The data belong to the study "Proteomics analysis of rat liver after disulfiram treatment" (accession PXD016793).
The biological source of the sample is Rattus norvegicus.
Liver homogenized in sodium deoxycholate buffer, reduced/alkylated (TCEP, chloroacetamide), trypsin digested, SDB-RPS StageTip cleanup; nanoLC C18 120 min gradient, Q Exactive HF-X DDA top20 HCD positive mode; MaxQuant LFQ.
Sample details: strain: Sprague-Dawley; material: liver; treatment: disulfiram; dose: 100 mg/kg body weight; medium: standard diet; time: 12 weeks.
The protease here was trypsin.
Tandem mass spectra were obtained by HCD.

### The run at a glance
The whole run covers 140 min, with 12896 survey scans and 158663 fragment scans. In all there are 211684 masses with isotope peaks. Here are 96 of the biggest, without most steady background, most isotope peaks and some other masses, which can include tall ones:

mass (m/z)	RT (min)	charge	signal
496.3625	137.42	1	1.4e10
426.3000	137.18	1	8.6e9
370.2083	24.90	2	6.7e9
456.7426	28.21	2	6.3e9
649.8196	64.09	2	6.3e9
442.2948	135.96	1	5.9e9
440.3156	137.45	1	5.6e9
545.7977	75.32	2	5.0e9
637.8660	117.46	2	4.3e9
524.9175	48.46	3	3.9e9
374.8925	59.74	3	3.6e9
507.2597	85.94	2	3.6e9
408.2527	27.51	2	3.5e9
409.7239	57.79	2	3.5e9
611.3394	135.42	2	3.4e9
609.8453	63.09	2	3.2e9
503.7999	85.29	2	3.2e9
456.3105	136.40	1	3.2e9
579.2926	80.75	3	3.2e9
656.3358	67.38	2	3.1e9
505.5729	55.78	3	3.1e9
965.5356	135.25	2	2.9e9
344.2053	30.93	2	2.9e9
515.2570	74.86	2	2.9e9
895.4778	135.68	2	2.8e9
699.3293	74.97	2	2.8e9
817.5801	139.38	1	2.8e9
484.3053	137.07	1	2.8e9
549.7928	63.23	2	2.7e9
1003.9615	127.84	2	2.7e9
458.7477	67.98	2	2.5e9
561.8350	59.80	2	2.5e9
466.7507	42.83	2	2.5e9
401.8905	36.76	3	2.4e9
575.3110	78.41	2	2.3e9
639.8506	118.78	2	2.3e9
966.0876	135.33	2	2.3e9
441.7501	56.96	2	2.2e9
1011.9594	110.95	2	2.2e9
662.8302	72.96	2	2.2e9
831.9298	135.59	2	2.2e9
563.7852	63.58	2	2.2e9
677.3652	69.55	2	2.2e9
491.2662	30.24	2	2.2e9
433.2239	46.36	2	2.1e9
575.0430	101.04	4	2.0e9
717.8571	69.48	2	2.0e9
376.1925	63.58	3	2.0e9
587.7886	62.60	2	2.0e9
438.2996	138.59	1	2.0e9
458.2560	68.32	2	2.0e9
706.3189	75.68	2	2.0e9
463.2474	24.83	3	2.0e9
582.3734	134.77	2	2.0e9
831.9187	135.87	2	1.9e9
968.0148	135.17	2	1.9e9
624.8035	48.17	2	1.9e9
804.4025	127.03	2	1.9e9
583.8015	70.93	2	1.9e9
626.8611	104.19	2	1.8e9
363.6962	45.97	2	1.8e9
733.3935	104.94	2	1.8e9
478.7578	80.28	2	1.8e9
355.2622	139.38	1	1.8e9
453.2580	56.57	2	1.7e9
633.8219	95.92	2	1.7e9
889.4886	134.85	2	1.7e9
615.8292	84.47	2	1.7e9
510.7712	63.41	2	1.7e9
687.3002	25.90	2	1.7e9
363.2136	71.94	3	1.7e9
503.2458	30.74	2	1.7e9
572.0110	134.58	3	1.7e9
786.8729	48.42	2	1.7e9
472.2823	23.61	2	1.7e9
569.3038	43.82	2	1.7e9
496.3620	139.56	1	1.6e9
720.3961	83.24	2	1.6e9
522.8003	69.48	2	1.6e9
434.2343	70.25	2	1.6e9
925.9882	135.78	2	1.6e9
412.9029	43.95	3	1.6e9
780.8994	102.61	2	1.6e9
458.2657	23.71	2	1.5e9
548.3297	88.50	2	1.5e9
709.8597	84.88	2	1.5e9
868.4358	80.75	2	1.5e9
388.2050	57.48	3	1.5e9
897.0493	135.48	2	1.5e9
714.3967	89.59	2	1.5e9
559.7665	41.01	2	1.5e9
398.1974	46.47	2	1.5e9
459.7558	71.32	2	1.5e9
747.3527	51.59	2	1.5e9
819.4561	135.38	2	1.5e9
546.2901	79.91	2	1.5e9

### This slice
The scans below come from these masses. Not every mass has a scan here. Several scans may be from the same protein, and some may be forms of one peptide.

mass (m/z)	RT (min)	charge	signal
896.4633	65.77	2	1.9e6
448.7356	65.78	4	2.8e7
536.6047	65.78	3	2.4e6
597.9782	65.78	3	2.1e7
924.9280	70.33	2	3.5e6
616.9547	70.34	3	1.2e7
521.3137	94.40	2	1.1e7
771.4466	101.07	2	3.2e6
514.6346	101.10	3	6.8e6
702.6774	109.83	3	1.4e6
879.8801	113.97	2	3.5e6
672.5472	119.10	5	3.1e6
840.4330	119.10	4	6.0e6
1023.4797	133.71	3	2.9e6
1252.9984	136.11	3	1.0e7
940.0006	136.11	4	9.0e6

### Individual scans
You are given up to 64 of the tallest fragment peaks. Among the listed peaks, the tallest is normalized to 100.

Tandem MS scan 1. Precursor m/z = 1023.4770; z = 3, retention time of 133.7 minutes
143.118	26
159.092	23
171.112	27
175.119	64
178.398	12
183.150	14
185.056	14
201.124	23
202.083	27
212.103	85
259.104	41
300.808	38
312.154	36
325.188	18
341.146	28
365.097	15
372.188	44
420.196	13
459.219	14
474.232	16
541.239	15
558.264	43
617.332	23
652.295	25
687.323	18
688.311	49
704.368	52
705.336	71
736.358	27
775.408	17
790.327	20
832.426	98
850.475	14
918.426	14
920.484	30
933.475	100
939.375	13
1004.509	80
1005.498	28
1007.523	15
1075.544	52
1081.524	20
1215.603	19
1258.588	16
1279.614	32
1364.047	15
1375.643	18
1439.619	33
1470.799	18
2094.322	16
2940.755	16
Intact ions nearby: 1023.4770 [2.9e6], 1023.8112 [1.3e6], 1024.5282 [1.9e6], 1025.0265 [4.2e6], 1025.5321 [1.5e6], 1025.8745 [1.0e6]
Fragment assignments: [(175.119, "y1"), (617.332, "y6"), (704.368, "y7"), (775.408, "y8"), (832.426, "y9"), (933.475, "y10"), (1004.509, "y11"), (1075.544, "y12"), (1279.614, "y14"), (1439.619, "y15"), (202.083, "b2"), (259.104, "b3"), (372.188, "b4"), (558.264, "b5"), (705.336, "b6"), (1215.603, "y14-CH4SO"), (1375.643, "y15-CH4SO"), (185.056, "b2-NH3"), (541.239, "b5-NH3"), (687.323, "b6-H2O"), (688.311, "b6-NH3"), (143.118, "GL-CO internal"), (171.112, "GL internal"), (201.124, "SL internal"), (312.154, "PVD internal"), (341.146, "DPGA internal"), (365.097, "C[+57.0215]GM[+15.9949] internal"), (159.092, "immonium W")]
Likeliest peptide: NSGLWFPVDPGADASLC[+57.0215]GM[+15.9949]AATGASGTNAVR via the M+2 peak
Match probability: 98%

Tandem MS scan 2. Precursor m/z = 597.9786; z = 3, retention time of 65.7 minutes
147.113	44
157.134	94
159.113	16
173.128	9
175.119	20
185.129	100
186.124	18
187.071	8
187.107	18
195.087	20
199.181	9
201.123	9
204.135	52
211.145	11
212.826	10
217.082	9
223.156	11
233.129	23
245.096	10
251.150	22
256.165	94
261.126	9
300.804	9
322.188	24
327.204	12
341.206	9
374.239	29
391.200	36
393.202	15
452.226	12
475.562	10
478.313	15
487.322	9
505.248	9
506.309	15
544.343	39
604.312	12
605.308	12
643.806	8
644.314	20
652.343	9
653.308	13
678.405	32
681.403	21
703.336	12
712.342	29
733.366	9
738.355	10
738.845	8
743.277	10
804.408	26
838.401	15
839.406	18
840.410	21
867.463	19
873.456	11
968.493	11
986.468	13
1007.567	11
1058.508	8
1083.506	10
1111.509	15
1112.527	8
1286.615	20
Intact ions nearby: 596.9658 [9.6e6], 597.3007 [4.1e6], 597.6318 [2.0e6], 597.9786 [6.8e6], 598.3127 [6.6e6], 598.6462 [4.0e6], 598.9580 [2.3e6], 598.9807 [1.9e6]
Fragment assignments: [(147.113, "y1"), (204.135, "y2"), (159.113, "y3(2+)"), (374.239, "y4"), (487.322, "y5"), (544.343, "y6"), (681.403, "y7"), (341.206, "y7(2+)"), (867.463, "y9"), (1286.615, "y13"), (643.806, "y13(2+)"), (712.342, "y14(2+)"), (804.408, "y16(2+)"), (185.129, "b2"), (256.165, "b3"), (506.309, "b5"), (1111.509, "b11"), (653.308, "b13(2+)"), (738.355, "b15(2+)"), (187.107, "y2-NH3"), (703.336, "y14-H2O(2+)"), (157.134, "a2"), (478.313, "a5"), (187.071, "GE internal"), (195.087, "HG internal"), (223.156, "LH-CO internal"), (251.150, "LH internal"), (322.188, "ALH internal")]
Likeliest peptide: ALALHGTC[+57.0215]TGEHGIGLGK
Match probability: 99%
Apparently also in the isolation window: KGEHLSDAFAQVNPM[+15.9949]K (3+, m/z 596.63): b2 186.124, y3 391.200, b4 452.226, y5 604.312, b6 652.343, b8 838.401

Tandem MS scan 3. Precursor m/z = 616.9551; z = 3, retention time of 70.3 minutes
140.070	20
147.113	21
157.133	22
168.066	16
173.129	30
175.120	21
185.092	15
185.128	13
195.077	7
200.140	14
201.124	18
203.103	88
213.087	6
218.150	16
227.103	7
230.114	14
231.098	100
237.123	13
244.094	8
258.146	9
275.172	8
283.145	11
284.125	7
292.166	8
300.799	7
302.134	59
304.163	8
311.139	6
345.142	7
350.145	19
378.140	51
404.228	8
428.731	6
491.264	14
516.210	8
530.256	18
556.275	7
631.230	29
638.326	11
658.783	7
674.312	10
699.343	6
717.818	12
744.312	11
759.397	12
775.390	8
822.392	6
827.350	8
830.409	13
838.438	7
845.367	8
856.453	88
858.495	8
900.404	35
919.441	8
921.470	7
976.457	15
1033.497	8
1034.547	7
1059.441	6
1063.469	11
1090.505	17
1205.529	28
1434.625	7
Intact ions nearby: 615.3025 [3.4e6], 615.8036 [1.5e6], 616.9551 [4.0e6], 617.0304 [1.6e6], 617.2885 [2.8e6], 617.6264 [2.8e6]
Fragment assignments: [(147.113, "y1"), (218.150, "y2"), (404.228, "y3"), (491.264, "y4"), (638.326, "y5"), (775.390, "y6"), (919.441, "y8"), (976.457, "y9"), (1090.505, "y10"), (1205.529, "y11"), (1434.625, "y13"), (717.818, "y13(2+)"), (231.098, "b2"), (302.134, "b3"), (200.140, "y2-H2O"), (201.124, "y2-NH3"), (658.783, "y12-NH3(2+)"), (213.087, "b2-H2O"), (284.125, "b3-H2O"), (203.103, "a2"), (157.133, "AI-CO internal"), (185.128, "AI internal"), (230.114, "TQ internal"), (244.094, "QD internal"), (345.142, "TQD internal")]
Likeliest peptide: TEAITQDNGGSHFSWAK
Match probability: 99%

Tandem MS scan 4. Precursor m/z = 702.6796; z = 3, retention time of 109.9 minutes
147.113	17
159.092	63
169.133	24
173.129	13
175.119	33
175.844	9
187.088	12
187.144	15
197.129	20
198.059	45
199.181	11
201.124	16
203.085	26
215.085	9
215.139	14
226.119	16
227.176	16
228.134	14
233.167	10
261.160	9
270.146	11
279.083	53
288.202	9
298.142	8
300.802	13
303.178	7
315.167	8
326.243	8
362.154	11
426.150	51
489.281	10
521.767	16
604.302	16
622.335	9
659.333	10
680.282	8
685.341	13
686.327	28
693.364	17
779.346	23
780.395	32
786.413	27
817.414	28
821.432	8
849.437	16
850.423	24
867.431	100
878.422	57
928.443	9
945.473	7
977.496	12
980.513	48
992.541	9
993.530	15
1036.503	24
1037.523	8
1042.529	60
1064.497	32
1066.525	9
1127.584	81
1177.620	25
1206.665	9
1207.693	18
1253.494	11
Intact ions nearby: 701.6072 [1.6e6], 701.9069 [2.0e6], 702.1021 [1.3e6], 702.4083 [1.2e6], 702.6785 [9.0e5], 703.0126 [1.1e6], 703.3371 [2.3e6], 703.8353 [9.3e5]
Fragment assignments: [(175.119, "y1"), (489.281, "y4"), (604.302, "y5"), (817.414, "y7"), (945.473, "y8"), (1042.529, "y9"), (521.767, "y9(2+)"), (680.282, "b6"), (779.346, "b7"), (878.422, "b8"), (1064.497, "b9"), (928.443, "y8-NH3"), (850.423, "a8"), (1036.503, "a9"), (315.167, "QVS internal"), (159.092, "immonium W")]
Likeliest peptide: C[+39.9949]RPPDAVVWPQNVDQVSR
Match probability: 65%

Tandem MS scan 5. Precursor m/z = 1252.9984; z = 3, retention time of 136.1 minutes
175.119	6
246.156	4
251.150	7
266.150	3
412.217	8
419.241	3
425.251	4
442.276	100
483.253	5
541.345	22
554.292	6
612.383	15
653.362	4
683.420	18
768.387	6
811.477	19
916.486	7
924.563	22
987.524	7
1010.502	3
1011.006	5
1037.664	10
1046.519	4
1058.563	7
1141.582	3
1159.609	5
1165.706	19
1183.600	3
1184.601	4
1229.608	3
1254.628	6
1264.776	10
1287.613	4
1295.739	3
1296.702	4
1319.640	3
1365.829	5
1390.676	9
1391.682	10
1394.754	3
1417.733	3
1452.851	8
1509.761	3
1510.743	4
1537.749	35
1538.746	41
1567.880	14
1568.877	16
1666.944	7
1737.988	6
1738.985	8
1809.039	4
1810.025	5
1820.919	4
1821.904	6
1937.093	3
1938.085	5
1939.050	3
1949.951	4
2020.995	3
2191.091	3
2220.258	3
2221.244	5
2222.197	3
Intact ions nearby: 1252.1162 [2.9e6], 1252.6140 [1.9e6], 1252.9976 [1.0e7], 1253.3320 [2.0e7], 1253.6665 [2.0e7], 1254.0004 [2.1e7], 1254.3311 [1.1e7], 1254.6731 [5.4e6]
Fragment assignments: [(175.119, "y1"), (246.156, "y2"), (442.276, "y4"), (541.345, "y5"), (612.383, "y6"), (683.420, "y7"), (811.477, "y8"), (924.563, "y9"), (1165.706, "y11"), (1264.776, "y12"), (1365.829, "y13"), (1452.851, "y14"), (1567.880, "y15"), (1666.944, "y16"), (1737.988, "y17"), (1809.039, "y18"), (1937.093, "y19"), (2220.258, "y22"), (251.150, "b2"), (419.241, "b4"), (916.486, "b9"), (987.524, "b10"), (1058.563, "b11"), (1159.609, "b12"), (1319.640, "b13"), (1390.676, "b14"), (1537.749, "b15"), (1820.919, "b18"), (1010.502, "b20(2+)"), (425.251, "y4-NH3"), (1509.761, "a15"), (266.150, "PAP internal"), (412.217, "PSVQ internal"), (483.253, "PSVQA internal"), (554.292, "PSVQAA internal"), (1011.006, "b20(2+)+i"), (1391.682, "b14+i"), (1538.746, "b15+i"), (1568.877, "y15+i"), (1738.985, "y17+i"), (1938.085, "y19+i"), (2221.244, "y22+i")]
Likeliest peptide: LHPAPEATVAATC[+57.0215]AFPSVQAAVDSTVQILQAAVPVAR
Match probability: 99%

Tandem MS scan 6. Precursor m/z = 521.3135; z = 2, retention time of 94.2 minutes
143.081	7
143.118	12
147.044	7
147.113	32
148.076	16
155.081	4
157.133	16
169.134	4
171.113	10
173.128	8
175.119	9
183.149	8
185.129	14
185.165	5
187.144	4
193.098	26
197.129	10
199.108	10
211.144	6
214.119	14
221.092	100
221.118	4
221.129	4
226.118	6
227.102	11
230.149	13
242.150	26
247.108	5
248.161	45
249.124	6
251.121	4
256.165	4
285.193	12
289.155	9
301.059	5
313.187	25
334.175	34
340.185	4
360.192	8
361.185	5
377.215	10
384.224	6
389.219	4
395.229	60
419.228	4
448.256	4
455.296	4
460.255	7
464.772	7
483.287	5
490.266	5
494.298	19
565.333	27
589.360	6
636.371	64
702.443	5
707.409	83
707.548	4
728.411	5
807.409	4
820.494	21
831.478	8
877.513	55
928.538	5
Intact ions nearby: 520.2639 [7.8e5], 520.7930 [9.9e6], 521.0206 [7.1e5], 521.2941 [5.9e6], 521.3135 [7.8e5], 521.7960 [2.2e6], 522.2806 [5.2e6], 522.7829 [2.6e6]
Fragment assignments: [(147.113, "y1"), (248.161, "y2"), (589.360, "y5"), (702.443, "y6"), (831.478, "y7"), (928.538, "y8"), (464.772, "y8(2+)"), (211.144, "b2"), (340.185, "b3"), (230.149, "y2-H2O"), (877.513, "b8-H2O"), (183.149, "a2")]
Likeliest peptide: LPEILVETK
Match probability: 99%

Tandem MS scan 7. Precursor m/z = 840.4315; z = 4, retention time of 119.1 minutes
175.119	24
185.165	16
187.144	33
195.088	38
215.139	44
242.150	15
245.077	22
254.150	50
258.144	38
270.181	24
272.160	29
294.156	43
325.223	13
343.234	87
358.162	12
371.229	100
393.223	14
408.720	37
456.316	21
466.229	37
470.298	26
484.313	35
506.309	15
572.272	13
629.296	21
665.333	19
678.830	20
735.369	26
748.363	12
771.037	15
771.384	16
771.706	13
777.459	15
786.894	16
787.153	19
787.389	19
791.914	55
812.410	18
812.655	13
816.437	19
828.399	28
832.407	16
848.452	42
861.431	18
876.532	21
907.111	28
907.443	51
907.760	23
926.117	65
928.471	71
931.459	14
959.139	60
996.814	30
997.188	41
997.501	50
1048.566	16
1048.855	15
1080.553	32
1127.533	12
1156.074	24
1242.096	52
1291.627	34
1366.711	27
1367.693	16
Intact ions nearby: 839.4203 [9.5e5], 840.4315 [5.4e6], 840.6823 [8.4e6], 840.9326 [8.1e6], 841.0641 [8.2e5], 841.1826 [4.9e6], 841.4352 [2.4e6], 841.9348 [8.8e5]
Fragment assignments: [(175.119, "y1"), (816.437, "y6"), (408.720, "y6(2+)"), (931.459, "y7"), (466.229, "y7(2+)"), (572.272, "y9(2+)"), (629.296, "y10(2+)"), (678.830, "y11(2+)"), (735.369, "y12(2+)"), (791.914, "y13(2+)"), (848.452, "y14(2+)"), (928.471, "y15(2+)"), (1156.074, "y19(2+)"), (771.037, "y19(3+)"), (1242.096, "y21(2+)"), (828.399, "y21(3+)"), (1291.627, "y22(2+)"), (861.431, "y22(3+)"), (907.111, "y23(3+)"), (926.117, "y24(3+)"), (959.139, "y25(3+)"), (996.814, "y26(3+)"), (1048.855, "y28(3+)"), (786.894, "y28(4+)"), (215.139, "b2"), (272.160, "b3"), (371.229, "b4"), (484.313, "b5"), (777.459, "b8"), (876.532, "b9"), (1048.566, "b11"), (1366.711, "b14"), (832.407, "b16(2+)"), (254.150, "b3-H2O"), (187.144, "a2"), (343.234, "a4"), (456.316, "a5"), (195.088, "GH internal"), (258.144, "TGV internal"), (270.181, "GVI internal"), (294.156, "VGH internal"), (358.162, "VEE internal"), (393.223, "VGHV internal"), (907.443, "y23(3+)+i")]
Likeliest peptide: LTGVIVGHVGDGNFHC[+57.0215]ILLVNPDDVEEQRR
Match probability: 99%

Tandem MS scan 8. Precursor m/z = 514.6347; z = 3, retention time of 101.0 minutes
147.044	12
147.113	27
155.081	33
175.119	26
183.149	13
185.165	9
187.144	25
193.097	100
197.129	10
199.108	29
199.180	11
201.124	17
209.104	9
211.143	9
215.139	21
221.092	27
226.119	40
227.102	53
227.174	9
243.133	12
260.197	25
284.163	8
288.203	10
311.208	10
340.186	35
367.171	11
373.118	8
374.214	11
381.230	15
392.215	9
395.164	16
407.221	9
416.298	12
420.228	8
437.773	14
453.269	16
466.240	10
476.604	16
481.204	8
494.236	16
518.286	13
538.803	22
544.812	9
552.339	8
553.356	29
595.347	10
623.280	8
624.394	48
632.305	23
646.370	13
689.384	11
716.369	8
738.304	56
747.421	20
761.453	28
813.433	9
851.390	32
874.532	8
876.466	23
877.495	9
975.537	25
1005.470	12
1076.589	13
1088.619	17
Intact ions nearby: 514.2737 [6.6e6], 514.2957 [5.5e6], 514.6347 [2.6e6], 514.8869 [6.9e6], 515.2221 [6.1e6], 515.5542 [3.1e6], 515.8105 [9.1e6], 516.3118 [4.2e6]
Fragment assignments: [(147.113, "y1"), (260.197, "y2"), (518.286, "y4"), (646.370, "y5"), (747.421, "y6"), (374.214, "y6(2+)"), (876.466, "y7"), (975.537, "y8"), (1088.619, "y9"), (544.812, "y9(2+)"), (476.604, "y12(3+)"), (211.143, "b2"), (340.186, "b3"), (453.269, "b4"), (877.495, "b8-H2O"), (689.384, "b12-NH3(2+)"), (183.149, "a2"), (552.339, "PEILV internal")]
Likeliest peptide: LPEILVETKEELK via the M+1 peak
Match probability: 99%

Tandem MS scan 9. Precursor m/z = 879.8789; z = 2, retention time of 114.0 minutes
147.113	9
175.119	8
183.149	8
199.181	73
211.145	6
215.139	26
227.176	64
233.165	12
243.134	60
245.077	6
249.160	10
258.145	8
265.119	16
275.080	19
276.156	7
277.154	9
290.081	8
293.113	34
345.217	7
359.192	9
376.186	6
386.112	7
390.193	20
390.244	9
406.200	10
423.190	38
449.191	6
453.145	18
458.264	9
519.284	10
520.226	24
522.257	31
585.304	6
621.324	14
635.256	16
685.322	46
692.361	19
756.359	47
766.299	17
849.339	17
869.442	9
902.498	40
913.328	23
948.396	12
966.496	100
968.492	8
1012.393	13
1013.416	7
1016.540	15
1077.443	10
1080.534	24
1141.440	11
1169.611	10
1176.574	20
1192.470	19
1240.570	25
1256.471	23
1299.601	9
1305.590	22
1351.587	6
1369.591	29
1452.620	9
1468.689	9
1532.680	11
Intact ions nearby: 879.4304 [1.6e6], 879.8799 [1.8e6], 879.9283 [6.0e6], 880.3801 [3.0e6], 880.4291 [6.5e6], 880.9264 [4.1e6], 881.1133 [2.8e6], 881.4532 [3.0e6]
Fragment assignments: [(175.119, "y1"), (449.191, "y3"), (520.226, "y4"), (635.256, "y5"), (766.299, "y6"), (913.328, "y7"), (1012.393, "y8"), (1141.440, "y9"), (1256.471, "y10"), (243.134, "b2"), (948.396, "y8-CH4SO"), (1077.443, "y9-CH4SO"), (1192.470, "y10-CH4SO"), (1452.620, "y12-CH4SO"), (215.139, "a2")]
Likeliest peptide: IEFLDEVM[+15.9949]MDAC[+57.0215]NR
Match probability: 95%
Apparently also in the isolation window: LLYEC[+57.0215]NPIAYVM[+15.9949]EK (2+, m/z 879.93): y1 147.113, b2 227.176, y2 276.156, y3 423.190, b4 519.284, y4 522.257, y5 685.322, y6 756.359, y7 869.442, y8 966.496, y9 1080.534, y10 1240.570, y12 1532.680

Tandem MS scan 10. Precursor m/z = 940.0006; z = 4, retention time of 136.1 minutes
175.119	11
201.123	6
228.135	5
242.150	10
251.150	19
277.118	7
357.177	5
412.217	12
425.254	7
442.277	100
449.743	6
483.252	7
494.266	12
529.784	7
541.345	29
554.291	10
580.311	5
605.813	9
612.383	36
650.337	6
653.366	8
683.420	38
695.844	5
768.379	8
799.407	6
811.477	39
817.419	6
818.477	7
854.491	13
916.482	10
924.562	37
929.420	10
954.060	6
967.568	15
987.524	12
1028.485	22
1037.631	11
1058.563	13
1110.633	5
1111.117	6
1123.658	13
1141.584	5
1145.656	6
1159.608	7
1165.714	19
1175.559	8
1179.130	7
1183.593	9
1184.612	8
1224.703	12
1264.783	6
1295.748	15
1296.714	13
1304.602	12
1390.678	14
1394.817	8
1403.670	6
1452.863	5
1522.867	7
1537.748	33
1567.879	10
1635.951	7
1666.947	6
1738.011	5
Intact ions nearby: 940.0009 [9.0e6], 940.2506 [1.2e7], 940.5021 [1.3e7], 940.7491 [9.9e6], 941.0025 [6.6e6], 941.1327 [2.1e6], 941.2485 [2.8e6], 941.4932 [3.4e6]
Same neutral mass as scan 5, in a different charge state and at about the same time. The peaks in common include that scan's y7, y8, y9, y11, y12, y14, y15 and y16.
Fragment assignments: [(175.119, "y1"), (442.277, "y4"), (541.345, "y5"), (612.383, "y6"), (683.420, "y7"), (811.477, "y8"), (924.562, "y9"), (1165.714, "y11"), (1264.783, "y12"), (1452.863, "y14"), (1567.879, "y15"), (1666.947, "y16"), (251.150, "b2"), (817.419, "b8"), (916.482, "b9"), (987.524, "b10"), (494.266, "b10(2+)"), (1058.563, "b11"), (529.784, "b11(2+)"), (1159.608, "b12"), (580.311, "b12(2+)"), (1390.678, "b14"), (695.844, "b14(2+)"), (1537.748, "b15"), (425.254, "y4-NH3"), (799.407, "b8-H2O"), (449.743, "b9-H2O(2+)"), (201.123, "TV internal"), (228.135, "VQ internal"), (242.150, "QI internal"), (357.177, "AAVD internal"), (412.217, "PSVQ internal"), (554.291, "PSVQAA internal")]
Likeliest peptide: LHPAPEATVAATC[+57.0215]AFPSVQAAVDSTVQILQAAVPVAR
Match probability: 99%

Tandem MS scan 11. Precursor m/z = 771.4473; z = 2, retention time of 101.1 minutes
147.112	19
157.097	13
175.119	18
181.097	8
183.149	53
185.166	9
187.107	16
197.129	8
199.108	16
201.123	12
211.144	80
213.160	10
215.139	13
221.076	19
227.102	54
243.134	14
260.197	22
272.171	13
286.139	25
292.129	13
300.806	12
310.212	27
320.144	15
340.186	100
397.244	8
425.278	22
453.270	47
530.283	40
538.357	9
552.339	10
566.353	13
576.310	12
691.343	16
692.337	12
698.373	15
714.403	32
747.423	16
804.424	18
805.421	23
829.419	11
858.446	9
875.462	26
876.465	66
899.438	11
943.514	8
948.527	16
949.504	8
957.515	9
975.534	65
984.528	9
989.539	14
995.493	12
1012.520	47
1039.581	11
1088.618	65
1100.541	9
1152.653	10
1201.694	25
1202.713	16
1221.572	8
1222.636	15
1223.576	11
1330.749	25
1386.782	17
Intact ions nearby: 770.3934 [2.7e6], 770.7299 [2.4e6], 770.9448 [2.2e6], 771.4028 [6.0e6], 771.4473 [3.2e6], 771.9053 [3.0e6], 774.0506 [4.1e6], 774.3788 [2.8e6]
Fragment assignments: [(147.112, "y1"), (260.197, "y2"), (747.423, "y6"), (876.465, "y7"), (975.534, "y8"), (1088.618, "y9"), (1201.694, "y10"), (1330.749, "y11"), (714.403, "y12(2+)"), (211.144, "b2"), (340.186, "b3"), (453.270, "b4"), (566.353, "b5"), (1152.653, "b10"), (957.515, "y8-H2O"), (183.149, "a2"), (425.278, "a4"), (538.357, "a5"), (185.166, "LV-CO internal"), (199.108, "PE-CO internal"), (213.160, "LV internal"), (215.139, "EI-CO internal"), (227.102, "PE internal"), (243.134, "EI internal"), (552.339, "PEILV internal")]
Likeliest peptide: LPEILVETKEELK via the M+1 peak
Match probability: 99%

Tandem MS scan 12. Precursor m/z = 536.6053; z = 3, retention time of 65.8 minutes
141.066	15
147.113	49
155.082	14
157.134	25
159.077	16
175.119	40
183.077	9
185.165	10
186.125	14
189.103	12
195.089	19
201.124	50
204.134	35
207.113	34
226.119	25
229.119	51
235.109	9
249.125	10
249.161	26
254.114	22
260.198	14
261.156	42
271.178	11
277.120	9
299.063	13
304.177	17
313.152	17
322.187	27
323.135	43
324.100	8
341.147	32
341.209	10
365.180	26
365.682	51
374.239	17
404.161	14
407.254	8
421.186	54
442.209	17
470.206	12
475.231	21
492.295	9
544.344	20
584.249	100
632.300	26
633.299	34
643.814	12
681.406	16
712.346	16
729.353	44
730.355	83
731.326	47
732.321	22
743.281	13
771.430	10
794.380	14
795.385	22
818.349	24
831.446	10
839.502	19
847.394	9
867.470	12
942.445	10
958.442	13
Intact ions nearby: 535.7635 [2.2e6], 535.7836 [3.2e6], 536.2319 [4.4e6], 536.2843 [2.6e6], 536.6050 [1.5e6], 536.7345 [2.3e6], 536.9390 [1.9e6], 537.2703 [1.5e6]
Against scan 2, this peptide measures about 184.12 Da lighter. The two peak together, so the shorter may have broken off the longer in the ion source. The peaks in common include scan 2's y2, y4, y6, y7, y7(2+), y9, y13(2+) and y14(2+). Moved by the same mass: scan 2's b5 to 322.187 (b3 here).
Fragment assignments: [(147.113, "y1"), (204.134, "y2"), (374.239, "y4"), (544.344, "y6"), (681.406, "y7"), (341.209, "y7(2+)"), (867.470, "y9"), (643.814, "y13(2+)"), (712.346, "y14(2+)"), (475.231, "y14(3+)"), (322.187, "b3"), (186.125, "y2-H2O"), (304.177, "b3-H2O"), (157.134, "a2")]
Likeliest peptide: ALHGTC[+57.0215]TGEHGIGLGK
Match probability: 99%

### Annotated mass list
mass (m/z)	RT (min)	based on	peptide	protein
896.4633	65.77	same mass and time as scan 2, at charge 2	ALALHGTC[+57.0215]TGEHGIGLGK	Ldhd
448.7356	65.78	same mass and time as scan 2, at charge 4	ALALHGTC[+57.0215]TGEHGIGLGK	Ldhd
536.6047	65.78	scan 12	ALHGTC[+57.0215]TGEHGIGLGK	Ldhd
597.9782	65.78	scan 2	ALALHGTC[+57.0215]TGEHGIGLGK	Ldhd
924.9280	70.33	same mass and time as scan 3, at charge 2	TEAITQDNGGSHFSWAK	Ldhd
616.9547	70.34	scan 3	TEAITQDNGGSHFSWAK	Ldhd
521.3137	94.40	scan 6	LPEILVETK	Ldhd
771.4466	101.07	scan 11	LPEILVETKEELK via the M+1 peak	Ldhd
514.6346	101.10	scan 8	LPEILVETKEELK via the M+1 peak	Ldhd
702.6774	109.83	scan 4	C[+39.9949]RPPDAVVWPQNVDQVSR (uncertain)	Ldhd, if the peptide is right
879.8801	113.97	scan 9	IEFLDEVM[+15.9949]MDAC[+57.0215]NR	Ldhd
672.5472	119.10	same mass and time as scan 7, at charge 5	LTGVIVGHVGDGNFHC[+57.0215]ILLVNPDDVEEQRR	Ldhd
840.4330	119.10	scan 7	LTGVIVGHVGDGNFHC[+57.0215]ILLVNPDDVEEQRR	Ldhd
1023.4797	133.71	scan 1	NSGLWFPVDPGADASLC[+57.0215]GM[+15.9949]AATGASGTNAVR via the M+2 peak	Ldhd
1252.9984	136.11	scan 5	LHPAPEATVAATC[+57.0215]AFPSVQAAVDSTVQILQAAVPVAR	Ldhd
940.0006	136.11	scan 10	LHPAPEATVAATC[+57.0215]AFPSVQAAVDSTVQILQAAVPVAR	Ldhd

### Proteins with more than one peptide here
- Scans 1, 2, 3, 5, 6, 7, 8, 9, 10, 11 and 12: 9 peptides of Probable D-lactate dehydrogenase, mitochondrial (Ldhd, A0A0G2K1W9). These scans cover residues 149-179, 239-289, 319-335, 375-387, 391-420 and 432-449 of its 484 residues. Scan 4 may belong here too.